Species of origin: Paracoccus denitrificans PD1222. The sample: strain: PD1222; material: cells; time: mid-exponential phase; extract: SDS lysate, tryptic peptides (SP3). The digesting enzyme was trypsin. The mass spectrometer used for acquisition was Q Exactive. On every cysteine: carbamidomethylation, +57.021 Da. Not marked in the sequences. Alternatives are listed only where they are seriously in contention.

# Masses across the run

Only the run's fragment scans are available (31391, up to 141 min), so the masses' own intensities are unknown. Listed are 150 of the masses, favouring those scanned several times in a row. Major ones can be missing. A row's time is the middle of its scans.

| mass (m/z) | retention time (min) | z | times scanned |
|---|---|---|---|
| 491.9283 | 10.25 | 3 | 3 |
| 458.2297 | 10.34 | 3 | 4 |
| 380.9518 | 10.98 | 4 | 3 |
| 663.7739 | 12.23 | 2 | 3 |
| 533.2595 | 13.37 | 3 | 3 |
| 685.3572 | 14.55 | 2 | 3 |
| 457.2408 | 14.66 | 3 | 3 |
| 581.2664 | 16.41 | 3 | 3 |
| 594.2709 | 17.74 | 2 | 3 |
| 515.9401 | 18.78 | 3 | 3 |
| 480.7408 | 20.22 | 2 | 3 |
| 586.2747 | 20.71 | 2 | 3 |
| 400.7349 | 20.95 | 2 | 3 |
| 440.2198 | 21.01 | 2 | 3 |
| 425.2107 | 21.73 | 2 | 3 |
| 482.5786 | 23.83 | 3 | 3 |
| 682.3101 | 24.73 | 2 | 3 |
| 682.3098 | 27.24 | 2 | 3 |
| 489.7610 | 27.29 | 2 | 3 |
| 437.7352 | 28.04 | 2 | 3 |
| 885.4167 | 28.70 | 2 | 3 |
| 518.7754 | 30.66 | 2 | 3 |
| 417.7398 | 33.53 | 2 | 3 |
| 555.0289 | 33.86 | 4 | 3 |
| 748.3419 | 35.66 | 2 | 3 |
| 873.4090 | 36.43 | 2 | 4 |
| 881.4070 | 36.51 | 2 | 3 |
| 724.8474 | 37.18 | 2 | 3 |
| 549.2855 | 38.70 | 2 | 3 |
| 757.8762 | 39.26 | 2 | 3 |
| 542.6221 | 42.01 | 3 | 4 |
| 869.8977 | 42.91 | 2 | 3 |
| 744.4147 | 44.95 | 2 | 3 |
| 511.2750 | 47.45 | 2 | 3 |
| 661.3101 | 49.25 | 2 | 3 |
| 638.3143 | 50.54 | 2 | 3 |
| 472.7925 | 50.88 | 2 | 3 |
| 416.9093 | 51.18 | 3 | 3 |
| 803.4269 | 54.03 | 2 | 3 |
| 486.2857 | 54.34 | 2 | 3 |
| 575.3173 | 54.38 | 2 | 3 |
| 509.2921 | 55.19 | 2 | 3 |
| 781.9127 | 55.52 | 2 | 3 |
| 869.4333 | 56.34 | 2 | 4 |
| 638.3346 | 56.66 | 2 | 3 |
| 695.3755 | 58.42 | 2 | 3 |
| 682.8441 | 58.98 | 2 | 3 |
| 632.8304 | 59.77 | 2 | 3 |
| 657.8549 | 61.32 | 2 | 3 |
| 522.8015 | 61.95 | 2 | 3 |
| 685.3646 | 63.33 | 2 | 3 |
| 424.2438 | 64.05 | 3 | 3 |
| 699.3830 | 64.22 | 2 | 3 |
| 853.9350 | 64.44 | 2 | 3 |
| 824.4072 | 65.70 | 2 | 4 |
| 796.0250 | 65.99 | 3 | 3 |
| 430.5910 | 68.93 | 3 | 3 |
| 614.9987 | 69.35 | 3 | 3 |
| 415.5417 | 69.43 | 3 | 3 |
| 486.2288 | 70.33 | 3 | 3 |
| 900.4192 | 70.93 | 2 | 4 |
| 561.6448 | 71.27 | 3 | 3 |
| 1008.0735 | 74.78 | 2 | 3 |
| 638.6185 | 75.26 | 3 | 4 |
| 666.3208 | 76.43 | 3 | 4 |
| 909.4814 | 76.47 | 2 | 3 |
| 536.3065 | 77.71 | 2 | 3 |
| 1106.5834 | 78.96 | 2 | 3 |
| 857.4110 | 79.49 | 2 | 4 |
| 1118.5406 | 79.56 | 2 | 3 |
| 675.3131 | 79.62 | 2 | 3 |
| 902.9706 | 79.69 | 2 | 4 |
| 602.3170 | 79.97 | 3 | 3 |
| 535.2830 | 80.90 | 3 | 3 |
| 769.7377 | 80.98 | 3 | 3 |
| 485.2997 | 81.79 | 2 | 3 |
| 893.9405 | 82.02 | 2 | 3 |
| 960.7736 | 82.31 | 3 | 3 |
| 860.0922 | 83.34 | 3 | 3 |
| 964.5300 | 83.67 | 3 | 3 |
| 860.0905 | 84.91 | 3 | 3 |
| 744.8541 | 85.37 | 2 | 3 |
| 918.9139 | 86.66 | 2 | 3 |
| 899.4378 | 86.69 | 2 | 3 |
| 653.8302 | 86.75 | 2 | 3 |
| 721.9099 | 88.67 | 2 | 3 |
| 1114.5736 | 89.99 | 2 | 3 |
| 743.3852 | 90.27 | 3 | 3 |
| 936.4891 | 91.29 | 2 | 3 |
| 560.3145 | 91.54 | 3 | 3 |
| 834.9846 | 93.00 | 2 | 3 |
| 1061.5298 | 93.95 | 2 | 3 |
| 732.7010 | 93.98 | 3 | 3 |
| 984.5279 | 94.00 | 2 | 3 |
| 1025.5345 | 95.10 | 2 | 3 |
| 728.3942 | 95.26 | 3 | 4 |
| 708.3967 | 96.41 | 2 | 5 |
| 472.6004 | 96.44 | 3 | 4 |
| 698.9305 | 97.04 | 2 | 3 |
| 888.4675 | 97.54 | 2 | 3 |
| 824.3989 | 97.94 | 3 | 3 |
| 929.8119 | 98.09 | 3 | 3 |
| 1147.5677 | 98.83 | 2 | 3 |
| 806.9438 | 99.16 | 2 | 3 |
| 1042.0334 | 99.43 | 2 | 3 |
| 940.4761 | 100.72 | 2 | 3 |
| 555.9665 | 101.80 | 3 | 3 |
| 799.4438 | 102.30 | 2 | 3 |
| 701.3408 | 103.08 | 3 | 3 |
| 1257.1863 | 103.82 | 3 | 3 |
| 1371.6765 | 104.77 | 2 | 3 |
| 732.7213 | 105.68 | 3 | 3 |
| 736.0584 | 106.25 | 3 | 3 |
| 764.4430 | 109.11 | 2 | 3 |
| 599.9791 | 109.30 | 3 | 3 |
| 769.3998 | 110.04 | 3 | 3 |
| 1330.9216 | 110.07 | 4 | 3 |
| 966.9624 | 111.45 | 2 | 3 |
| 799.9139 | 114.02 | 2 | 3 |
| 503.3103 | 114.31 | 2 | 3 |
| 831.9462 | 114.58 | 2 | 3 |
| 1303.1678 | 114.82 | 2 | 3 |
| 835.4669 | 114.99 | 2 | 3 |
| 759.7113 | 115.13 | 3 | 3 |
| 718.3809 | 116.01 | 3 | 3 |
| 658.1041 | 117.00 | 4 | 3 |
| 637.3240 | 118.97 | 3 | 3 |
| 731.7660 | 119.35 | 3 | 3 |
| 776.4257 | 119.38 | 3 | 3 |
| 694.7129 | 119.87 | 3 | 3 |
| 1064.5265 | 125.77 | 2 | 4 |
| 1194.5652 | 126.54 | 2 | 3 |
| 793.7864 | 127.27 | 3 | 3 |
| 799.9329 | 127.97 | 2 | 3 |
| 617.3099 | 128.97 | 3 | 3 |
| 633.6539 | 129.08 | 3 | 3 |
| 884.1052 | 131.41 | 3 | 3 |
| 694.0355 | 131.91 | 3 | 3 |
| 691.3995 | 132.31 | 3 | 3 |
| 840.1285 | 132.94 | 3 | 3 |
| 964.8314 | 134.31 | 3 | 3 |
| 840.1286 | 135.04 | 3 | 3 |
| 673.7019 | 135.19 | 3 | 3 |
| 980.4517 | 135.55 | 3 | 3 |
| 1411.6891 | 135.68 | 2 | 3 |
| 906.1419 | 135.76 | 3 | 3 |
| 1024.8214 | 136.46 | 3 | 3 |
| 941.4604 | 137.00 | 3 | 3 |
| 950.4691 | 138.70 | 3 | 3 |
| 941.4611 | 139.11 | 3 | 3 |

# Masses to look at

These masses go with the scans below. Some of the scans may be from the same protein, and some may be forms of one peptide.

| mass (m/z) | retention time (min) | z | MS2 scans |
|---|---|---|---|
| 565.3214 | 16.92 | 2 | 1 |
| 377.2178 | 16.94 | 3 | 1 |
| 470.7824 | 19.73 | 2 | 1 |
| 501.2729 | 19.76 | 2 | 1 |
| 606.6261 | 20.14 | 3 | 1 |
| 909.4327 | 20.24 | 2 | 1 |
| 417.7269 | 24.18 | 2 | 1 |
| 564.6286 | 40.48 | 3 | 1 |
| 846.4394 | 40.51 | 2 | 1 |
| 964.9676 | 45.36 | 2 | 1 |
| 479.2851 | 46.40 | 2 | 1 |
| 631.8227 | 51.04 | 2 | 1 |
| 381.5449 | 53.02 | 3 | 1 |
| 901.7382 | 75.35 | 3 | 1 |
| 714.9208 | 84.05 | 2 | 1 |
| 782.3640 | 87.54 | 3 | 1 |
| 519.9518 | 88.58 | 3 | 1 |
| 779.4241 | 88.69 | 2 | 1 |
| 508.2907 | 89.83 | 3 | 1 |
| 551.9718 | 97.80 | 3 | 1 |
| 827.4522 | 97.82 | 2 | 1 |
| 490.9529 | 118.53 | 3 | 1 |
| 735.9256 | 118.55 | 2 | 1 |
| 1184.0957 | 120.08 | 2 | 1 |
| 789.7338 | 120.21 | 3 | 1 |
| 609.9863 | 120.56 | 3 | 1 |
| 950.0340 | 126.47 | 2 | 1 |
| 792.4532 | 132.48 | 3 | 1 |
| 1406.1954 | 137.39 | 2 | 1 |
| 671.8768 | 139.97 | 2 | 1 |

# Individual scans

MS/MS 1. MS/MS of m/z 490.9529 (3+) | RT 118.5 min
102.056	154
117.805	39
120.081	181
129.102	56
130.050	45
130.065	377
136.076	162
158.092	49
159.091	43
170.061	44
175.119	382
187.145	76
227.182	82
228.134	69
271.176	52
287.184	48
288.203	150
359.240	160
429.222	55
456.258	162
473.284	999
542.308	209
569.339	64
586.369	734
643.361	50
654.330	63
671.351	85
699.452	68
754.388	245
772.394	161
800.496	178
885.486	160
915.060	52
Annotated peaks: [(175.12, "y1 +R"), (288.20, "y2 +L"), (359.24, "y3 +A"), (473.28, "y4 +N"), (586.37, "y5 +L"), (699.45, "y6 +L"), (800.50, "y7 +T"), (158.09, "b2++ +KW"), (429.22, "b3 +N"), (542.31, "b4 +I"), (671.35, "b5 +E"), (772.39, "b6 +T"), (885.49, "b7 +L"), (271.18, "y2-NH3"), (456.26, "y4-NH3"), (569.34, "y5-NH3"), (654.33, "b5-NH3"), (754.39, "b6-H2O"), (287.18, "a2"), (228.13, "internal NI"), (102.06, "Imm-E"), (159.09, "Imm-W")]
Peptide candidates:
1. KWNIETLLNALR | 99%
From: Dual-specificity RNA methyltransferase RlmN (rlmN, A1B4Z8)

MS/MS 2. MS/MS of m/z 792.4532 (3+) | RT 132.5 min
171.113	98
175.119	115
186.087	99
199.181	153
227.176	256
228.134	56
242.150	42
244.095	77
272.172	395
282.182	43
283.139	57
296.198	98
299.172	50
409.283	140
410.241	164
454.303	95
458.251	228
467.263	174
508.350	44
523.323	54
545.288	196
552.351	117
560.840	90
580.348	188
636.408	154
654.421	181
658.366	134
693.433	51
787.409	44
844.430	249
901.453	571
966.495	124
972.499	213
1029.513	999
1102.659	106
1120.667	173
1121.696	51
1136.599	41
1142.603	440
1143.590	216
Annotated peaks: [(175.12, "y1 +R"), (272.17, "y2 +P"), (458.25, "y3 +W"), (545.29, "y4 +S"), (658.37, "y5 +I"), (787.41, "y6 +E"), (844.43, "y7 +G"), (901.45, "y8 +G"), (972.50, "y9 +A"), (1029.51, "y10 +G"), (1142.60, "y11 +I"), (227.18, "b2 +LL"), (454.30, "b4 +VQ"), (654.42, "b6 +SI"), (1120.67, "b11"), (523.32, "b5-H2O"), (636.41, "b6-H2O"), (1102.66, "b11-H2O"), (199.18, "a2"), (171.11, "internal GI"), (186.09, "internal QG"), (228.13, "internal VQ"), (242.15, "internal IGA"), (244.10, "internal GGE"), (282.18, "internal PLA"), (299.17, "internal QGI"), (410.24, "internal PLAQ"), (467.26, "internal PLAQG"), (580.35, "internal PLAQGI")]
Peptide candidates:
1. LLVQSIPLAQGIIGAGGEISWPR | 90%

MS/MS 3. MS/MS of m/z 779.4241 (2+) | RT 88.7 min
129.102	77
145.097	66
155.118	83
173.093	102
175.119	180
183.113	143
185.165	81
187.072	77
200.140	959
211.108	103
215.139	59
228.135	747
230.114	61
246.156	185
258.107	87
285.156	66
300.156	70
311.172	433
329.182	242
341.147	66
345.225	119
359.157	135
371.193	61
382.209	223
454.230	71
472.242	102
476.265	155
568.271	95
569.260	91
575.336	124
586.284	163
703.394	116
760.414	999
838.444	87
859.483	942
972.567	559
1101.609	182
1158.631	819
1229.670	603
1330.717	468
Annotated peaks: [(175.12, "y1 +R"), (246.16, "y2 +A"), (345.23, "y3 +V"), (476.27, "y4 +M"), (575.34, "y5 +V"), (703.39, "y6 +Q"), (760.41, "y7 +G"), (859.48, "y8 +V"), (972.57, "y9 +I"), (1101.61, "y10 +E"), (1158.63, "y11 +G"), (1229.67, "y12 +A"), (1330.72, "y13 +T"), (228.14, "b2 +NL"), (329.18, "b3 +T"), (586.28, "b6 +AGE"), (211.11, "b2-NH3"), (311.17, "b3-H2O"), (382.21, "b4-H2O"), (568.27, "b6-H2O"), (569.26, "b6-NH3"), (200.14, "a2"), (145.10, "internal TA-CO"), (173.09, "internal TA"), (187.07, "internal GE"), (215.14, "internal LT"), (230.11, "internal TAG"), (258.11, "internal AGE"), (285.16, "internal VGQ"), (300.16, "internal GEI"), (359.16, "internal TAGE"), (371.19, "internal AGEI")]
Peptide candidates:
1. NLTAGEIVGQVMVAR | 99%
From: Dual-specificity RNA methyltransferase RlmN (rlmN, A1B4Z8)

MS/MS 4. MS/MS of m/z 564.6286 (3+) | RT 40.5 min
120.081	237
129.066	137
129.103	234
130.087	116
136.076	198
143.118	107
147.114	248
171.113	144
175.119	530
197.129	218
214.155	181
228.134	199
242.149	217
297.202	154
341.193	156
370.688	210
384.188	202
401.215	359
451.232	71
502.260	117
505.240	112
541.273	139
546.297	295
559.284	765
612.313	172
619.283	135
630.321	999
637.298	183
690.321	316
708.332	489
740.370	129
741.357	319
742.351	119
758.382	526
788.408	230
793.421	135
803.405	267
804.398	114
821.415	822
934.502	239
Annotated peaks: [(175.12, "y1 +R"), (401.22, "y3 +PE"), (502.26, "y4 +T"), (559.28, "y5 +G"), (630.32, "y6 +A"), (758.38, "y7 +Q"), (637.30, "b5"), (708.33, "b6 +A"), (821.42, "b7 +L"), (934.50, "b8 +I"), (384.19, "y3-NH3"), (541.27, "y5-H2O"), (612.31, "y6-H2O"), (740.37, "y7-H2O"), (741.36, "y7-NH3"), (370.69, "y7-H2O++"), (619.28, "b5-H2O"), (690.32, "b6-H2O"), (803.41, "b7-H2O"), (804.40, "b7-NH3"), (793.42, "a7"), (129.07, "internal AG"), (214.16, "internal QL-CO"), (242.15, "internal QL"), (451.23, "internal LHEA")]
Peptide candidates:
1. EQLHEALIQAGTPER | 99%
From: Dual-specificity RNA methyltransferase RlmN (rlmN, A1B4Z8)

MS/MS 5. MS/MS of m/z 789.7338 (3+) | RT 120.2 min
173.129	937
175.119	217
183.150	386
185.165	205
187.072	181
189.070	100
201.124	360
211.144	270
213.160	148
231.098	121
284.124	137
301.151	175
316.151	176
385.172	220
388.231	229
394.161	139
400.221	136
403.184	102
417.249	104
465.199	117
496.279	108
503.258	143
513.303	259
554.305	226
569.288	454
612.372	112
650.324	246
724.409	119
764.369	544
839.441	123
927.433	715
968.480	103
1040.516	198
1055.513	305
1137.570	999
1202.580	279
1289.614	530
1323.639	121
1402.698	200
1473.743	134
Annotated peaks: [(175.12, "y1 +R"), (388.23, "y3 +NV"), (503.26, "y4 +D"), (650.32, "y5 +F"), (764.37, "y6 +N"), (927.43, "y7 +Y"), (1040.52, "y8 +L"), (1137.57, "y9 +P"), (569.29, "y9++"), (1323.64, "y11 +GE"), (213.16, "b2 +LV"), (513.30, "b5 +SNV"), (612.37, "b6 +V"), (968.48, "y17-H2O++"), (496.28, "b5-NH3"), (185.17, "a2"), (183.15, "internal PL-CO"), (187.07, "internal GE"), (189.07, "internal MG"), (211.14, "internal PL"), (284.12, "internal GEP"), (301.15, "internal VSN"), (400.22, "internal VSNV")]
Peptide candidates:
1. LVSNVVLMGMGEPLYNFDNVR | 99%
From: Dual-specificity RNA methyltransferase RlmN (rlmN, A1B4Z8)

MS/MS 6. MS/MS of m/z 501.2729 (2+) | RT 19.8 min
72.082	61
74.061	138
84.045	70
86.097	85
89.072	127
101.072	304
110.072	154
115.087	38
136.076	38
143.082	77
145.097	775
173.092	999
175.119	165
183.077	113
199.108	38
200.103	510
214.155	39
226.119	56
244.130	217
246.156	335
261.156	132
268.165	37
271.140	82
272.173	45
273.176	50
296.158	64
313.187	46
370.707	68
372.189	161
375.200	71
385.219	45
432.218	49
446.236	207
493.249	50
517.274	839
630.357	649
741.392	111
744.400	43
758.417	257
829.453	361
Annotated peaks: [(175.12, "y1 +R"), (246.16, "y2 +A"), (375.20, "y3 +E"), (446.24, "y4 +A"), (517.27, "y5 +A"), (630.36, "y6 +I"), (758.42, "y7 +Q"), (829.45, "y8 +A"), (173.09, "b2 +TA"), (244.13, "b3 +A"), (372.19, "b4 +Q"), (741.39, "y7-NH3"), (370.71, "y7-H2O++"), (226.12, "b3-H2O"), (74.06, "a1"), (145.10, "a2"), (115.09, "internal AA-CO"), (143.08, "internal AA"), (200.10, "internal AQ"), (271.14, "internal AAQ"), (313.19, "internal AQI"), (84.05, "Imm-E-H2O"), (86.10, "Imm-L/I"), (101.07, "Imm-Q")]
Peptide candidates:
1. TAAQIAAEAR | 99%
From: Dual-specificity RNA methyltransferase RlmN (rlmN, A1B4Z8)

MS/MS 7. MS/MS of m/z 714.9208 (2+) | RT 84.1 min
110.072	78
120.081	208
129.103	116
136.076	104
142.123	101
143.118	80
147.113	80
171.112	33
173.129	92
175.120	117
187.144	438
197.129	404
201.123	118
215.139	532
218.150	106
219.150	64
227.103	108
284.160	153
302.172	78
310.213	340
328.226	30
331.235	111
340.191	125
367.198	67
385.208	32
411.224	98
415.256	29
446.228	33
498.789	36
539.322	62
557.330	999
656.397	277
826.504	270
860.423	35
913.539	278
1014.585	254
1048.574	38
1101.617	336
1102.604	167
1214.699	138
Annotated peaks: [(147.11, "y1 +K"), (218.15, "y2 +A"), (331.24, "y3 +I"), (557.33, "y5 +PE"), (656.40, "y6 +V"), (826.50, "y8 +GI"), (913.54, "y9 +S"), (1014.59, "y10 +T"), (1101.62, "y11 +S"), (1214.70, "y12 +L"), (215.14, "b2 +IT"), (328.23, "b3 +L"), (415.26, "b4 +S"), (129.10, "y1-H2O"), (201.12, "y2-NH3"), (539.32, "y5-H2O"), (498.79, "y10-H2O++"), (197.13, "b2-H2O"), (310.21, "b3-H2O"), (187.14, "a2"), (143.12, "internal GI-CO"), (171.11, "internal GI"), (227.10, "internal PE"), (284.16, "internal TLS-H2O"), (302.17, "internal TLS"), (411.22, "internal PEIA")]
Peptide candidates:
1. ITLSTSGIVPEIAK | 99%
From: Dual-specificity RNA methyltransferase RlmN (rlmN, A1B4Z8)

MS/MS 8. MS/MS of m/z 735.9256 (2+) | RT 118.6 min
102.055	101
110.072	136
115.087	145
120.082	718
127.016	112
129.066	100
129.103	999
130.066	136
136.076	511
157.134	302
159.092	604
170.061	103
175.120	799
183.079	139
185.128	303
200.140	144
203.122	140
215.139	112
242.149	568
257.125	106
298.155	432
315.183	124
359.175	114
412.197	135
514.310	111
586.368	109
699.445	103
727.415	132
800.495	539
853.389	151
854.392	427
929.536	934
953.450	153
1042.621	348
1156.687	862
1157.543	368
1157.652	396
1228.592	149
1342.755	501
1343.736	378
Same neutral mass as scan 1, at another charge and at about the same time. The peaks in common include that scan's y1, y5, y6 and y7.
Annotated peaks: [(175.12, "y1 +R"), (586.37, "y5"), (699.45, "y6 +L"), (800.50, "y7 +T"), (929.54, "y8 +E"), (1042.62, "y9 +I"), (1156.69, "y10 +N"), (1342.76, "y11 +W"), (315.18, "b2 +KW"), (298.16, "b2-NH3"), (412.20, "b3-NH3"), (727.42, "precursor-NH3++"), (157.13, "internal AL-CO"), (185.13, "internal AL"), (215.14, "internal TL"), (102.06, "Imm-E"), (159.09, "Imm-W")]
Peptide candidates:
1. KWNIETLLNALR | 99%
From: Dual-specificity RNA methyltransferase RlmN (rlmN, A1B4Z8)

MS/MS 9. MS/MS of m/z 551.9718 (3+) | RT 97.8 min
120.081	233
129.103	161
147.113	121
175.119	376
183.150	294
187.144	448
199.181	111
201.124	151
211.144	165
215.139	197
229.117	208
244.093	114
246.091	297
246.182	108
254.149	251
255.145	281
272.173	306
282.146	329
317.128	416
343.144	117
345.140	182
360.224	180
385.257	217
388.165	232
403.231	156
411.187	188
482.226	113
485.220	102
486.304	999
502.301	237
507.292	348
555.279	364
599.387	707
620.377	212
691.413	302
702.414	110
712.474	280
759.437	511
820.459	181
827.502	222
Annotated peaks: [(175.12, "y1 +R"), (272.17, "y2 +P"), (385.26, "y3 +I"), (486.30, "y4 +T"), (599.39, "y5 +L"), (712.47, "y6 +L"), (827.50, "y7 +D"), (246.09, "b2 +MN"), (317.13, "b3 +A"), (388.17, "b4 +A"), (485.22, "b5 +P"), (255.15, "y2-NH3"), (183.15, "internal PI-CO"), (201.12, "internal DL-CO"), (211.14, "internal PI"), (229.12, "internal DL"), (244.09, "internal QD"), (345.14, "internal TQD"), (555.28, "internal PITQD")]
Peptide candidates:
1. MNAAPITQDLLTIPR | 99%
From: Dual-specificity RNA methyltransferase RlmN (rlmN, A1B4Z8)
Probably mixed in: TLGVIGAGNIGSIVIDR, charge 3, m/z 552.32; its peaks: b2 215.14, y3 403.23, y4 502.30, y6 702.41, y7 759.44

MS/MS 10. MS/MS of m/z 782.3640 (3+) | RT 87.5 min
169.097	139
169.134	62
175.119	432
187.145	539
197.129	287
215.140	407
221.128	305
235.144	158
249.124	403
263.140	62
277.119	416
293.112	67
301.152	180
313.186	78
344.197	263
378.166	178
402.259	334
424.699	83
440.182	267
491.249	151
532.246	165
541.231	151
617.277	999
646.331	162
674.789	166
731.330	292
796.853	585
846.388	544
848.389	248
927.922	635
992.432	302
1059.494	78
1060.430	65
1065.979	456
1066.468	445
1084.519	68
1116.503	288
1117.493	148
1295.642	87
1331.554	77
Annotated peaks: [(175.12, "y1 +R"), (402.26, "y3 +AR"), (646.33, "y5 +ED"), (848.39, "y7 +SD"), (424.70, "y7++"), (617.28, "y11++"), (674.79, "y12++ +D"), (731.33, "y13++ +L"), (796.85, "y14++ +M"), (846.39, "y15++ +V"), (927.92, "y16++ +Y"), (992.43, "y17++ +E"), (1065.98, "y18++ +F"), (1116.50, "y19++ +T"), (215.14, "b2 +IT"), (491.25, "b4 +FE"), (1060.43, "y9-NH3"), (1331.55, "y12-NH3"), (197.13, "b2-H2O"), (344.20, "b3-H2O"), (187.15, "a2"), (221.13, "internal TF-CO"), (235.14, "internal YV-CO"), (249.12, "internal TF"), (263.14, "internal YV"), (277.12, "internal FE"), (293.11, "internal EY"), (378.17, "internal TFE"), (440.18, "internal FEY"), (541.23, "internal TFEY")]
Peptide candidates:
1. ITFEYVMLDGVNDSDEDARR | 99%
From: Dual-specificity RNA methyltransferase RlmN (rlmN, A1B4Z8)

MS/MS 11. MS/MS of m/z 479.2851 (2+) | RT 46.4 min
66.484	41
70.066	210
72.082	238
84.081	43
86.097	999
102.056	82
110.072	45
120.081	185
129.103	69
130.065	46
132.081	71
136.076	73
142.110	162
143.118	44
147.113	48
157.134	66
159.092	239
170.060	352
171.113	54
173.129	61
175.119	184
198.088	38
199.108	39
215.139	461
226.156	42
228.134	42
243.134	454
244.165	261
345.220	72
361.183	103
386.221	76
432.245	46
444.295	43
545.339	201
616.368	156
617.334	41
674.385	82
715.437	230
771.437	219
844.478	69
Annotated peaks: [(147.11, "y1 +K"), (244.17, "y2 +P"), (432.25, "y4 +ST"), (616.37, "y6 +AL"), (715.44, "y7 +V"), (844.48, "y8 +E"), (243.13, "b2 +LE"), (129.10, "y1-H2O"), (226.16, "y2-H2O"), (215.14, "a2"), (143.12, "internal VA-CO"), (171.11, "internal VA"), (199.11, "internal TP"), (70.07, "Imm-P"), (72.08, "Imm-V"), (84.08, "Imm-K-NH3"), (86.10, "Imm-L/I"), (102.06, "Imm-E")]
Peptide candidates:
1. LEVALSTPK | 99%
From: OsmC family protein (Pden_1067, A1B0Y2)

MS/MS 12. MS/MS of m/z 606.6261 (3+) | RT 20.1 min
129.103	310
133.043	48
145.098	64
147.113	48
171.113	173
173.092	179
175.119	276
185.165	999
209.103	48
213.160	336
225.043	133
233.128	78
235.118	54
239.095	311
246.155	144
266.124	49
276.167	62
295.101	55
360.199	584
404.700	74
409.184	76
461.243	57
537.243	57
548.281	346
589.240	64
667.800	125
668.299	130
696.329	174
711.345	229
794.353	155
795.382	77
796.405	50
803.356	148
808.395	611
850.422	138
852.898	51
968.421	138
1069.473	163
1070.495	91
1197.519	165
Annotated peaks: [(175.12, "y1 +R"), (276.17, "y2 +T"), (461.24, "y4 +NA"), (548.28, "y5 +S"), (711.35, "y6 +Y"), (808.40, "y7 +P"), (404.70, "y7++"), (968.42, "y8 +C"), (1069.47, "y9 +T"), (1197.52, "y10 +Q"), (667.80, "y11++ +H"), (803.36, "y14++ +EAA"), (852.90, "y15++ +V"), (213.16, "b2 +LV"), (794.35, "y14-H2O++"), (185.17, "a2"), (145.10, "internal AT-CO"), (173.09, "internal AT"), (209.10, "internal AH"), (266.12, "internal HQ"), (409.18, "internal EAAH"), (133.04, "Imm-C(cam)"), (668.30, "y11++ isotope")]
Peptide candidates:
1. LVEAAHQTCPYSNATR | 99%
From: OsmC family protein (Pden_1067, A1B0Y2)

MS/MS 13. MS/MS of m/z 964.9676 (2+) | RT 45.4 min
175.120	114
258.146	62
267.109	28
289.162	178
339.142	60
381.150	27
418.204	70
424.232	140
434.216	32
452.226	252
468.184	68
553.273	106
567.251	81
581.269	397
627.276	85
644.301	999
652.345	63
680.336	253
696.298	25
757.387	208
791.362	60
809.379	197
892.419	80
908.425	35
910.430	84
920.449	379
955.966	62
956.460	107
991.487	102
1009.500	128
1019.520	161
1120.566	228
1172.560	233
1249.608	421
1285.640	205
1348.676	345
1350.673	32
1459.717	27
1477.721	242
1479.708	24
Annotated peaks: [(175.12, "y1 +R"), (289.16, "y2 +N"), (418.20, "y3 +E"), (644.30, "y5 +PE"), (757.39, "y6 +I"), (920.45, "y7 +Y"), (1019.52, "y8 +V"), (1120.57, "y9 +T"), (1249.61, "y10 +E"), (1348.68, "y11 +V"), (1477.72, "y12 +E"), (908.43, "y16++"), (258.15, "b3 +ISG"), (452.23, "b5 +GH"), (581.27, "b6 +E"), (680.34, "b7 +V"), (809.38, "b8 +E"), (910.43, "b9 +T"), (1009.50, "b10 +V"), (1172.56, "b11 +Y"), (1285.64, "b12 +I"), (627.28, "y5-NH3"), (1459.72, "y12-H2O"), (434.22, "b5-H2O"), (791.36, "b8-H2O"), (892.42, "b9-H2O"), (991.49, "b10-H2O"), (424.23, "a5"), (553.27, "a6"), (652.35, "a7"), (955.97, "precursor-H2O++"), (956.46, "precursor-NH3++"), (267.11, "internal HE"), (339.14, "internal SGGH"), (381.15, "internal GGHE")]
Peptide candidates:
1. ISGGHEVETVYIPEENR | 99%
From: Dual-specificity RNA methyltransferase RlmN (rlmN, A1B4Z8)

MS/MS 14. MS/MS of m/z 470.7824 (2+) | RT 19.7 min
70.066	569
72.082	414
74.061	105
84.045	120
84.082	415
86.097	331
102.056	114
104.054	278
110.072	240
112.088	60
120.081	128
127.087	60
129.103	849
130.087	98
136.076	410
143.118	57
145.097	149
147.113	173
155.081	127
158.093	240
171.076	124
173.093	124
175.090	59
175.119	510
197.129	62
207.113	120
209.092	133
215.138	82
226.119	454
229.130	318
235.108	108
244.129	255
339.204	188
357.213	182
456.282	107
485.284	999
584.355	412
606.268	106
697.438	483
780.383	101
Annotated peaks: [(175.12, "y1 +R"), (485.28, "y4 +PVN"), (584.36, "y5 +V"), (697.44, "y6 +L"), (244.13, "b2 +DK"), (357.21, "b3 +L"), (456.28, "b4 +V"), (158.09, "y1-NH3"), (226.12, "b2-H2O"), (339.20, "b3-H2O"), (197.13, "internal VP"), (70.07, "Imm-P"), (72.08, "Imm-V"), (84.08, "Imm-K-NH3"), (86.10, "Imm-L/I"), (112.09, "Imm-R-NH3")]
Peptide candidates:
1. DKLVPVNR | 99%
From: Dual-specificity RNA methyltransferase RlmN (rlmN, A1B4Z8)

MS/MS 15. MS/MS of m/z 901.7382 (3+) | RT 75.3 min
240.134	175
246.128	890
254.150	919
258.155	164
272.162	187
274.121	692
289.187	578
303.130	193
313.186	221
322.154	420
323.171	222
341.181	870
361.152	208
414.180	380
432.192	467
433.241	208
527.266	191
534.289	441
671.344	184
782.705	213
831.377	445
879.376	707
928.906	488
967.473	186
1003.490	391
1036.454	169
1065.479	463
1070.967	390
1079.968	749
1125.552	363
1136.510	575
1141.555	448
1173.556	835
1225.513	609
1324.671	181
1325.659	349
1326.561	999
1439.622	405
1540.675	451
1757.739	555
Annotated peaks: [(433.24, "y4"), (534.29, "y5 +T"), (671.34, "y6 +H"), (831.38, "y7 +C"), (1065.48, "y9 +SF"), (1225.51, "y10 +C"), (1326.56, "y11 +T"), (1540.68, "y13 +TL"), (1757.74, "y15 +GC"), (879.38, "y15++"), (928.91, "y16++ +V"), (1036.45, "y18++ +SQ"), (1079.97, "y19++ +S"), (1136.51, "y20++ +I"), (272.16, "b3 +GTL"), (432.19, "b4 +C"), (1003.49, "b10"), (1070.97, "y19-H2O++"), (254.15, "b3-H2O"), (414.18, "b4-H2O"), (527.27, "b5-H2O"), (246.13, "internal LC-CO"), (274.12, "internal LC"), (303.13, "internal SSQ"), (361.15, "internal CIS")]
Peptide candidates:
1. GTLCISSQVGCTLTCSFCHTGTQK | 99%
From: Dual-specificity RNA methyltransferase RlmN (rlmN, A1B4Z8)

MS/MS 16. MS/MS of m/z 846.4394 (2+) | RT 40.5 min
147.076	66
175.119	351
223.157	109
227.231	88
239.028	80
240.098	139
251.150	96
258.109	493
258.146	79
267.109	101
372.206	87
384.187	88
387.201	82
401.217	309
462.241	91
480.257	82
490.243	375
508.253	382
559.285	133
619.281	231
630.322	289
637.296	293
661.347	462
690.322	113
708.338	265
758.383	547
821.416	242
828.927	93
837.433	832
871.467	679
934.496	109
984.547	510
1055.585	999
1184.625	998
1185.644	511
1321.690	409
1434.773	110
The same neutral mass as scan 4, at another charge and at about the same time. Shared peaks include that scan's b6, b7, b8, y1, y3, y5, y6 and y7.
Annotated peaks: [(175.12, "y1 +R"), (401.22, "y3 +PE"), (559.29, "y5 +GT"), (630.32, "y6 +A"), (758.38, "y7 +Q"), (871.47, "y8 +I"), (984.55, "y9 +L"), (1055.59, "y10 +A"), (1184.63, "y11 +E"), (1321.69, "y12 +H"), (661.35, "y12++"), (1434.77, "y13 +L"), (258.11, "b2 +EQ"), (508.25, "b4 +LH"), (637.30, "b5 +E"), (708.34, "b6 +A"), (821.42, "b7 +L"), (934.50, "b8 +I"), (384.19, "y3-NH3"), (240.10, "b2-H2O"), (490.24, "b4-H2O"), (619.28, "b5-H2O"), (690.32, "b6-H2O"), (480.26, "a4"), (837.43, "precursor-H2O++"), (223.16, "internal LH-CO"), (251.15, "internal LH"), (267.11, "internal HE")]
Peptide candidates:
1. EQLHEALIQAGTPER | 99%
From: Dual-specificity RNA methyltransferase RlmN (rlmN, A1B4Z8)

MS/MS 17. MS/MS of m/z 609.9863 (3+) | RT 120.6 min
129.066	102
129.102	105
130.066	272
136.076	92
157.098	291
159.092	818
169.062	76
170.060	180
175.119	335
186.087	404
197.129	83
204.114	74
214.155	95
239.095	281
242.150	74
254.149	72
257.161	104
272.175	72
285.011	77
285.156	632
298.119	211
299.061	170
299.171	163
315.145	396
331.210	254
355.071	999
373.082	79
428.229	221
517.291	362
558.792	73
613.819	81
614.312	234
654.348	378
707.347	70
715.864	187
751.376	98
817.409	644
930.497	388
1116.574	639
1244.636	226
Annotated peaks: [(175.12, "y1 +R"), (331.21, "y3 +GV"), (517.29, "y4 +W"), (654.35, "y5 +H"), (817.41, "y6 +Y"), (930.50, "y7 +I"), (1116.57, "y8 +W"), (558.79, "y8++"), (1244.64, "y9 +Q"), (715.86, "y10++ +W"), (157.10, "b2 +VG"), (285.16, "b3 +Q"), (614.31, "y9-NH3++"), (707.35, "y10-NH3++"), (129.10, "a2"), (257.16, "a3"), (186.09, "internal GQ"), (214.16, "internal QI-CO"), (242.15, "internal QI"), (299.17, "internal GQI"), (315.15, "internal WQ"), (428.23, "internal QIW"), (136.08, "Imm-Y"), (159.09, "Imm-W")]
Peptide candidates:
1. VGQIWQWIYHWGVR | 99%
From: Dual-specificity RNA methyltransferase RlmN (rlmN, A1B4Z8)

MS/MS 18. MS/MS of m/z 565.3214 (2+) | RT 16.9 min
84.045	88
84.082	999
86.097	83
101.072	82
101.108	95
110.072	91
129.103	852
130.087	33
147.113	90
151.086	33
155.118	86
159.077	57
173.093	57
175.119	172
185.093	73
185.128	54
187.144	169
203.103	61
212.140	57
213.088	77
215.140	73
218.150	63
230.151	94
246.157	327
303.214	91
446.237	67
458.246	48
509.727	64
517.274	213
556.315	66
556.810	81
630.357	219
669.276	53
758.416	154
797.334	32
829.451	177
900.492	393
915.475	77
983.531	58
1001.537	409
Against scan 6, the neutral mass is about 128.10 Da heavier. Recurring here: that scan's y1, y2, y4, y5, y6, y7 and y8.
Annotated peaks: [(175.12, "y1 +R"), (246.16, "y2 +A"), (446.24, "y4 +AE"), (517.27, "y5 +A"), (630.36, "y6 +I"), (758.42, "y7 +Q"), (829.45, "y8 +A"), (900.49, "y9 +A"), (1001.54, "y10 +T"), (230.15, "b2 +KT"), (983.53, "y10-H2O"), (212.14, "b2-H2O"), (101.11, "a1"), (556.32, "precursor-H2O++"), (556.81, "precursor-NH3++"), (173.09, "internal TA"), (185.13, "internal IA"), (84.05, "Imm-E-H2O"), (84.08, "Imm-K-NH3"), (86.10, "Imm-L/I"), (101.07, "Imm-Q")]
Peptide candidates:
1. KTAAQIAAEAR | 99%
From: Dual-specificity RNA methyltransferase RlmN (rlmN, A1B4Z8)

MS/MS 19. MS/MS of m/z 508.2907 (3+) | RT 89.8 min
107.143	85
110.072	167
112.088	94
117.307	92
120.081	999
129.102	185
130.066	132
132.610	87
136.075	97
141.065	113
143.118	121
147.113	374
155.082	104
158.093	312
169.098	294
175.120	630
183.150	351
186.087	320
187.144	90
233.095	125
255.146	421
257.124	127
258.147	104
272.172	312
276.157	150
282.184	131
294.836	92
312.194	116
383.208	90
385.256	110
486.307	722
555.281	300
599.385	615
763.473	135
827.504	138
Compared with scan 9, this peptide measures about 131.04 Da lighter. Shared peaks include scan 9's y1, y2, y3, y4, y5 and y7. Shifted by that mass: scan 9's b3 to 186.09 (b2 here), b4 to 257.12 (b3 here).
Annotated peaks: [(175.12, "y1 +R"), (272.17, "y2 +P"), (385.26, "y3 +I"), (486.31, "y4 +T"), (599.39, "y5 +L"), (827.50, "y7 +DL"), (186.09, "b2 +NA"), (257.12, "b3 +A"), (255.15, "y2-NH3"), (158.09, "a2"), (169.10, "internal AP"), (312.19, "internal PIT"), (555.28, "internal PITQD"), (112.09, "Imm-R-NH3")]
Peptide candidates:
1. NAAPITQDLLTIPR | 99%
From: Dual-specificity RNA methyltransferase RlmN (rlmN, A1B4Z8)

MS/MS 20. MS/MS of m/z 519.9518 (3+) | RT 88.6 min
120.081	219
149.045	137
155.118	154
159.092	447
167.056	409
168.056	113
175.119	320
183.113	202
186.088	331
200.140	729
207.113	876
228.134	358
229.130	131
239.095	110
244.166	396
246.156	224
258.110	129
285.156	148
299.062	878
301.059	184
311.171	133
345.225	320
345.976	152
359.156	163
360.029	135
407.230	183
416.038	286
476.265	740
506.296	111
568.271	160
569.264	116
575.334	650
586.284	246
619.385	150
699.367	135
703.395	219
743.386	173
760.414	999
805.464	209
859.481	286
Same neutral mass as scan 3, in a different charge state and at about the same time. Shared peaks include scan 3's y1, y2, y3, y4, y5, y6, y7 and y8.
Annotated peaks: [(175.12, "y1 +R"), (246.16, "y2 +A"), (345.23, "y3 +V"), (476.27, "y4 +M"), (575.33, "y5 +V"), (703.40, "y6 +Q"), (760.41, "y7 +G"), (859.48, "y8 +V"), (228.13, "b2 +NL"), (586.28, "b6"), (699.37, "b7 +I"), (229.13, "y2-NH3"), (743.39, "y7-NH3"), (311.17, "b3-H2O"), (568.27, "b6-H2O"), (200.14, "a2"), (186.09, "internal GQ"), (258.11, "internal AGE"), (285.16, "internal VGQ"), (359.16, "internal TAGE")]
Peptide candidates:
1. NLTAGEIVGQVMVAR | 99%
From: Dual-specificity RNA methyltransferase RlmN (rlmN, A1B4Z8)

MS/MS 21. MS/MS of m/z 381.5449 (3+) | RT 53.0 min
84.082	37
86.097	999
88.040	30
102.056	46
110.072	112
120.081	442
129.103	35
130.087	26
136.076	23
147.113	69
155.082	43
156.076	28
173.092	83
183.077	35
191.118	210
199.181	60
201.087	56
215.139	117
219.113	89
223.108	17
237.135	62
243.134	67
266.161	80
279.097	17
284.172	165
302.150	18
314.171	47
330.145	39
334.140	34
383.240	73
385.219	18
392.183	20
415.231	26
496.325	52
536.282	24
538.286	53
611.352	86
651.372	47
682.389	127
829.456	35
Annotated peaks: [(147.11, "y1 +K"), (284.17, "y2 +H"), (383.24, "y3 +V"), (496.33, "y4 +I"), (611.35, "y5 +D"), (682.39, "y6 +A"), (829.46, "y7 +F"), (415.23, "y7++"), (243.13, "b2 +IE"), (314.17, "b3 +A"), (129.10, "y1-H2O"), (130.09, "y1-NH3"), (266.16, "y2-H2O"), (215.14, "a2"), (173.09, "internal EA-CO"), (183.08, "internal EA-H2O"), (191.12, "internal AF-CO"), (201.09, "internal EA"), (219.11, "internal AF"), (237.14, "internal VH"), (334.14, "internal FAD"), (84.08, "Imm-K-NH3"), (86.10, "Imm-L/I"), (88.04, "Imm-D"), (102.06, "Imm-E"), (110.07, "Imm-H"), (120.08, "Imm-F")]
Peptide candidates:
1. IEAFADIVHK | 99%
From: Dual-specificity RNA methyltransferase RlmN (rlmN, A1B4Z8)

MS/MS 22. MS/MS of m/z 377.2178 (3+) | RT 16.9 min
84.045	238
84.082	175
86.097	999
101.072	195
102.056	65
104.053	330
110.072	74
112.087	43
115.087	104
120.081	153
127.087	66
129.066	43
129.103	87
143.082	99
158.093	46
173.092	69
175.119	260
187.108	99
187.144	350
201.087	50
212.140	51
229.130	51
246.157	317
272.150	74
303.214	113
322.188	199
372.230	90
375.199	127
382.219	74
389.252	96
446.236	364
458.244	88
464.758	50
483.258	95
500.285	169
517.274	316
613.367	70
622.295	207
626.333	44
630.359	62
The same neutral mass as scan 18, at another charge and at about the same time. Shared peaks include scan 18's y1, y2, y4, y5 and y6.
Annotated peaks: [(175.12, "y1 +R"), (246.16, "y2 +A"), (375.20, "y3 +E"), (446.24, "y4 +A"), (517.27, "y5 +A"), (630.36, "y6 +I"), (500.29, "b5"), (613.37, "b6 +I"), (158.09, "y1-NH3"), (229.13, "y2-NH3"), (212.14, "b2-H2O"), (483.26, "b5-NH3"), (115.09, "internal AA-CO"), (143.08, "internal AA"), (173.09, "internal TA"), (201.09, "internal AE"), (84.05, "Imm-E-H2O"), (84.08, "Imm-K-NH3"), (86.10, "Imm-L/I"), (101.07, "Imm-Q"), (102.06, "Imm-E"), (112.09, "Imm-R-NH3")]
Peptide candidates:
1. KTAAQIAAEAR | 90%
From: Dual-specificity RNA methyltransferase RlmN (rlmN, A1B4Z8)

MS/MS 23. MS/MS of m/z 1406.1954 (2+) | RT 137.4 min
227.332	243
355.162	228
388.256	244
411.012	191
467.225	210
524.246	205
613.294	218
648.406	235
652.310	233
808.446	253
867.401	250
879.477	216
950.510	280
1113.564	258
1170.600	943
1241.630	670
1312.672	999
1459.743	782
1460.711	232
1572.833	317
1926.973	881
Annotated peaks: [(388.26, "y4"), (648.41, "y6 +FL"), (808.45, "y7 +C"), (879.48, "y8 +A"), (950.51, "y9 +A"), (1113.56, "y10 +Y"), (1170.60, "y11 +G"), (1241.63, "y12 +A"), (1312.67, "y13 +A"), (1459.74, "y14 +F"), (1572.83, "y15 +L"), (1926.97, "y18 +PEQ"), (613.29, "b8"), (467.23, "b6-H2O"), (524.25, "b7-H2O"), (652.31, "b9-H2O"), (867.40, "b11-H2O"), (355.16, "internal PEQ")]
Peptide candidates:
1. ELGGAGGAGTNPEQLFAAGYAACFLGALK | 90%
From: OsmC family protein (Pden_1067, A1B0Y2)

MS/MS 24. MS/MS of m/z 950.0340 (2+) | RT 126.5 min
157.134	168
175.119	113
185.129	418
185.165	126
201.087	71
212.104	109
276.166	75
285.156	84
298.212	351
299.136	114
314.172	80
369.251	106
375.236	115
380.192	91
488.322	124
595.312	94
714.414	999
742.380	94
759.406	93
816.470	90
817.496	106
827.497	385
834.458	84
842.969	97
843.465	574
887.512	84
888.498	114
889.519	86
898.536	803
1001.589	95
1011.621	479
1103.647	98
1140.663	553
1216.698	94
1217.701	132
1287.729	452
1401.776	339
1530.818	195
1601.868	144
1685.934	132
Annotated peaks: [(175.12, "y1 +R"), (276.17, "y2 +T"), (375.24, "y3 +V"), (488.32, "y4 +I"), (714.41, "y6 +PE"), (827.50, "y7 +L"), (898.54, "y8 +A"), (1011.62, "y9 +I"), (1140.66, "y10 +E"), (1287.73, "y11 +F"), (1401.78, "y12 +N"), (1530.82, "y13 +E"), (1601.87, "y14 +A"), (185.13, "b2 +AL"), (298.21, "b3 +L"), (369.25, "b4 +A"), (759.41, "b7 +ENF"), (595.31, "b6-NH3"), (742.38, "b7-NH3"), (157.13, "a2"), (201.09, "internal AE"), (314.17, "internal LAE")]
Peptide candidates:
1. ALLAENFEIALPEIVTR | 99%
From: Dual-specificity RNA methyltransferase RlmN (rlmN, A1B4Z8)

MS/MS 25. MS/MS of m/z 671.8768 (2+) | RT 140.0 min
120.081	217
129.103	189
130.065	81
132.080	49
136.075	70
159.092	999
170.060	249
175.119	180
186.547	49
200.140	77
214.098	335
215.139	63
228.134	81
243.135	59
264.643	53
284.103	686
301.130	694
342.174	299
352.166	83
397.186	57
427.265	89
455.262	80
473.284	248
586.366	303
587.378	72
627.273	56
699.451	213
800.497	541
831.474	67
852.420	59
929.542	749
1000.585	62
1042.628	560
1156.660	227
Relative to scan 8, this peptide measures about 128.10 Da lighter. Recurring here: scan 8's y1, y5, y6, y7, y8 and y9.
Annotated peaks: [(175.12, "y1 +R"), (473.28, "y4 +NAL"), (586.37, "y5 +L"), (699.45, "y6 +L"), (800.50, "y7 +T"), (929.54, "y8 +E"), (1042.63, "y9 +I"), (1156.66, "y10 +N"), (301.13, "b2 +WN"), (284.10, "b2-NH3"), (397.19, "b3-NH3"), (627.27, "b5-NH3"), (200.14, "internal NI-CO"), (215.14, "internal TL"), (228.13, "internal NI"), (243.14, "internal IE"), (159.09, "Imm-W")]
Peptide candidates:
1. WNIETLLNALR | 99%
From: Dual-specificity RNA methyltransferase RlmN (rlmN, A1B4Z8)

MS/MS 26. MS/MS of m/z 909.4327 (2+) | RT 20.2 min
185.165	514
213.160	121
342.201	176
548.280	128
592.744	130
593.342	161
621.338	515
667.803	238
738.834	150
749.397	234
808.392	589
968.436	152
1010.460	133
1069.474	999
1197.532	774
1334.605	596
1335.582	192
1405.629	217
The same neutral mass as scan 12, in a different charge state and at about the same time. Shared peaks include scan 12's b2, y5, y7, y8, y9, y10 and y11++.
Annotated peaks: [(548.28, "y5"), (808.39, "y7 +PY"), (968.44, "y8 +C"), (1069.47, "y9 +T"), (1197.53, "y10 +Q"), (1334.61, "y11 +H"), (667.80, "y11++"), (1405.63, "y12 +A"), (738.83, "y13++ +A"), (213.16, "b2 +LV"), (342.20, "b3 +E"), (621.34, "b6 +AAH"), (749.40, "b7 +Q"), (1010.46, "b9 +TC"), (185.17, "a2"), (593.34, "a6")]
Peptide candidates:
1. LVEAAHQTCPYSNATR | 99%
From: OsmC family protein (Pden_1067, A1B0Y2)

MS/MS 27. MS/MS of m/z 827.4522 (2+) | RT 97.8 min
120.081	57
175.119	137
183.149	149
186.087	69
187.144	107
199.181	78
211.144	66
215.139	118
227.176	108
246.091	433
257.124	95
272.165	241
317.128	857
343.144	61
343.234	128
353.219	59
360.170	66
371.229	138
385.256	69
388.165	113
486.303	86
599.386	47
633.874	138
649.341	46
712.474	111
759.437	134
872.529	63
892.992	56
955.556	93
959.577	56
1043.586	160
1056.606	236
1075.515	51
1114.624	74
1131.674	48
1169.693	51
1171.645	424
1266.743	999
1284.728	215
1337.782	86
Same neutral mass as scan 9, at another charge and at about the same time. Recurring here: that scan's b2, b3, b4, y1, y3, y4, y5 and y6.
Annotated peaks: [(175.12, "y1 +R"), (385.26, "y3 +IP"), (486.30, "y4 +T"), (599.39, "y5 +L"), (712.47, "y6 +L"), (955.56, "y8 +QD"), (1056.61, "y9 +T"), (1169.69, "y10 +I"), (1266.74, "y11 +P"), (633.87, "y11++"), (1337.78, "y12 +A"), (246.09, "b2 +MN"), (317.13, "b3 +A"), (388.17, "b4 +A"), (360.17, "a4"), (183.15, "internal PI-CO"), (186.09, "internal NA"), (199.18, "internal LL-CO"), (211.14, "internal PI"), (227.18, "internal LL"), (257.12, "internal NAA"), (353.22, "internal AAPI")]
Peptide candidates:
1. MNAAPITQDLLTIPR | 99%
From: Dual-specificity RNA methyltransferase RlmN (rlmN, A1B4Z8)
Probably mixed in: TLGVIGAGNIGSIVIDR, charge 2, m/z 827.98; its peaks: b2 215.14, b4 371.23, y7 759.44, y10 1043.59, y11 1114.62, y12 1171.65, y13 1284.73

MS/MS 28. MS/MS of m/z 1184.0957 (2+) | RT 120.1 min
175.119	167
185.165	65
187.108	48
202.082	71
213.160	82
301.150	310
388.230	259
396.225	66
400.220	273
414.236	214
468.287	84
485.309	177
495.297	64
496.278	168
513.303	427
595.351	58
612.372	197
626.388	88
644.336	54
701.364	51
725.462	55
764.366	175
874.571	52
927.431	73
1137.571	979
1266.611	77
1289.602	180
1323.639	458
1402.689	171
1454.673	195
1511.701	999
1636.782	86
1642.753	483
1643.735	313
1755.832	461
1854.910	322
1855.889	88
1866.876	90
Same neutral mass as scan 5, in a different charge state and at about the same time. Recurring here: scan 5's b5, b6, y1, y3, y6, y7, y9 and y11.
Annotated peaks: [(175.12, "y1 +R"), (388.23, "y3 +NV"), (764.37, "y6 +NFD"), (927.43, "y7 +Y"), (1137.57, "y9 +PL"), (1266.61, "y10 +E"), (1323.64, "y11 +G"), (1454.67, "y12 +M"), (1511.70, "y13 +G"), (1642.75, "y14 +M"), (1755.83, "y15 +L"), (1854.91, "y16 +V"), (213.16, "b2 +LV"), (414.24, "b4 +SN"), (513.30, "b5 +V"), (612.37, "b6 +V"), (725.46, "b7 +L"), (396.23, "b4-H2O"), (495.30, "b5-H2O"), (496.28, "b5-NH3"), (595.35, "b6-NH3"), (185.17, "a2"), (485.31, "a5"), (187.11, "internal VS"), (202.08, "internal SN"), (301.15, "internal VSN"), (400.22, "internal VSNV")]
Peptide candidates:
1. LVSNVVLMGMGEPLYNFDNVR | 99%
From: Dual-specificity RNA methyltransferase RlmN (rlmN, A1B4Z8)

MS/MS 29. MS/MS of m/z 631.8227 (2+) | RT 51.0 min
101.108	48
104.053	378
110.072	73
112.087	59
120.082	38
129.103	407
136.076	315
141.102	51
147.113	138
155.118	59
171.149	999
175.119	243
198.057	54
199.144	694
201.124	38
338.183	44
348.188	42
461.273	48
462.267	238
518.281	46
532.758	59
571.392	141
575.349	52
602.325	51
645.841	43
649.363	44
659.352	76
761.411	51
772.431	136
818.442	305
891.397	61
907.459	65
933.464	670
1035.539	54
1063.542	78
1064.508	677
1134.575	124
Annotated peaks: [(175.12, "y1 +R"), (462.27, "y4 +SLS"), (575.35, "y5 +I"), (761.41, "y7 +EG"), (818.44, "y8 +G"), (933.46, "y9 +D"), (1064.51, "y10 +M"), (532.76, "y10++"), (199.14, "b2 +VV"), (171.15, "a2"), (201.12, "internal IS"), (104.05, "Imm-M"), (112.09, "Imm-R-NH3")]
Peptide candidates:
1. VVMDGEGISLSR | 99%
From: Dual-specificity RNA methyltransferase RlmN (rlmN, A1B4Z8)
Probably mixed in: KAGVEEVIFDR, charge 2, m/z 631.84; its peaks: y5 649.36, y7 907.46, y9 1063.54, y10 1134.58

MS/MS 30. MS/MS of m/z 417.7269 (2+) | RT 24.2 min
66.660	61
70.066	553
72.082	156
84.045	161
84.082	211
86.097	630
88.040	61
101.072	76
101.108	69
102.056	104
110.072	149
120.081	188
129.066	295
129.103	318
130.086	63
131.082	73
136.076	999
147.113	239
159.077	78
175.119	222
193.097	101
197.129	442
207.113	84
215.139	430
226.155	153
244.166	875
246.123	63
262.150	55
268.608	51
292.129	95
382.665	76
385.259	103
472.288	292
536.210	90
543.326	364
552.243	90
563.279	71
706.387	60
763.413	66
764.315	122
Annotated peaks: [(175.12, "y1 +R"), (385.26, "y3 +PI"), (472.29, "y4 +S"), (543.33, "y5 +A"), (706.39, "y6 +Y"), (763.41, "y7 +G"), (129.07, "b2 +AG"), (292.13, "b3 +Y"), (101.07, "a2"), (131.08, "internal AS-CO"), (159.08, "internal AS"), (70.07, "Imm-P"), (86.10, "Imm-L/I"), (136.08, "Imm-Y")]
Peptide candidates:
1. AGYASPIR | 99%
From: Dual-specificity RNA methyltransferase RlmN (rlmN, A1B4Z8)

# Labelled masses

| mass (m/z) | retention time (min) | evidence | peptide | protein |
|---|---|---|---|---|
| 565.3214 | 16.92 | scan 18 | KTAAQIAAEAR | rlmN |
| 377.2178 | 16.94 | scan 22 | KTAAQIAAEAR | rlmN |
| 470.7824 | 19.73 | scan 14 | DKLVPVNR | rlmN |
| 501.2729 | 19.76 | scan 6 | TAAQIAAEAR | rlmN |
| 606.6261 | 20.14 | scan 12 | LVEAAHQTCPYSNATR | OsmC family protein (A1B0Y2) |
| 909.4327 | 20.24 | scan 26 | LVEAAHQTCPYSNATR | OsmC family protein (A1B0Y2) |
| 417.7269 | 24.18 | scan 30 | AGYASPIR | rlmN |
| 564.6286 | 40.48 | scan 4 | EQLHEALIQAGTPER | rlmN |
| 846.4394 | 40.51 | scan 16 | EQLHEALIQAGTPER | rlmN |
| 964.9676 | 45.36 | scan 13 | ISGGHEVETVYIPEENR | rlmN |
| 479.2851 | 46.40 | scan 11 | LEVALSTPK | OsmC family protein (A1B0Y2) |
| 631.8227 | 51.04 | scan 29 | VVMDGEGISLSR | rlmN |
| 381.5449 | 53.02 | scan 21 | IEAFADIVHK | rlmN |
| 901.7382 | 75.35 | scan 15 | GTLCISSQVGCTLTCSFCHTGTQK | rlmN |
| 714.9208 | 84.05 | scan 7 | ITLSTSGIVPEIAK | rlmN |
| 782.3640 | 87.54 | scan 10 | ITFEYVMLDGVNDSDEDARR | rlmN |
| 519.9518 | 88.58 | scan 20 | NLTAGEIVGQVMVAR | rlmN |
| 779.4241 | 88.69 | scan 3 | NLTAGEIVGQVMVAR | rlmN |
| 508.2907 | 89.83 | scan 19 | NAAPITQDLLTIPR | rlmN |
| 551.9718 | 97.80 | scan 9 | MNAAPITQDLLTIPR | rlmN |
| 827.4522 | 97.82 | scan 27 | MNAAPITQDLLTIPR | rlmN |
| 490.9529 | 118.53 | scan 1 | KWNIETLLNALR | rlmN |
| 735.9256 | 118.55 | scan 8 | KWNIETLLNALR | rlmN |
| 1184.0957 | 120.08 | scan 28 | LVSNVVLMGMGEPLYNFDNVR | rlmN |
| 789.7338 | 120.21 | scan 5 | LVSNVVLMGMGEPLYNFDNVR | rlmN |
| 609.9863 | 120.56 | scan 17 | VGQIWQWIYHWGVR | rlmN |
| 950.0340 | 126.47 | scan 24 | ALLAENFEIALPEIVTR | rlmN |
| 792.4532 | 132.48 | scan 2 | LLVQSIPLAQGIIGAGGEISWPR | - |
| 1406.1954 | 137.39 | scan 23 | ELGGAGGAGTNPEQLFAAGYAACFLGALK | OsmC family protein (A1B0Y2) |
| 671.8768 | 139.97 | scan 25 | WNIETLLNALR | rlmN |

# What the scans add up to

- Scans 1, 3, 4, 5, 6, 7, 8, 9, 10, 13, 14, 15, 16, 17, 18, 19, 20, 21, 22, 24, 25, 27, 28, 29 and 30: 19 peptides of Dual-specificity RNA methyltransferase RlmN (rlmN, A1B4Z8). These scans cover residues 1-15, 31-45, 51-64, 78-94, 108-148, 152-166, 184-204, 209-220, 223-236, 258-277, 288-307, 340-357 and 380-390 of its 391 residues.
- Scans 11, 12, 23 and 26: 3 peptides of OsmC family protein (Pden_1067, A1B0Y2). These scans cover residues 28-65 and 116-131 of its 141 residues.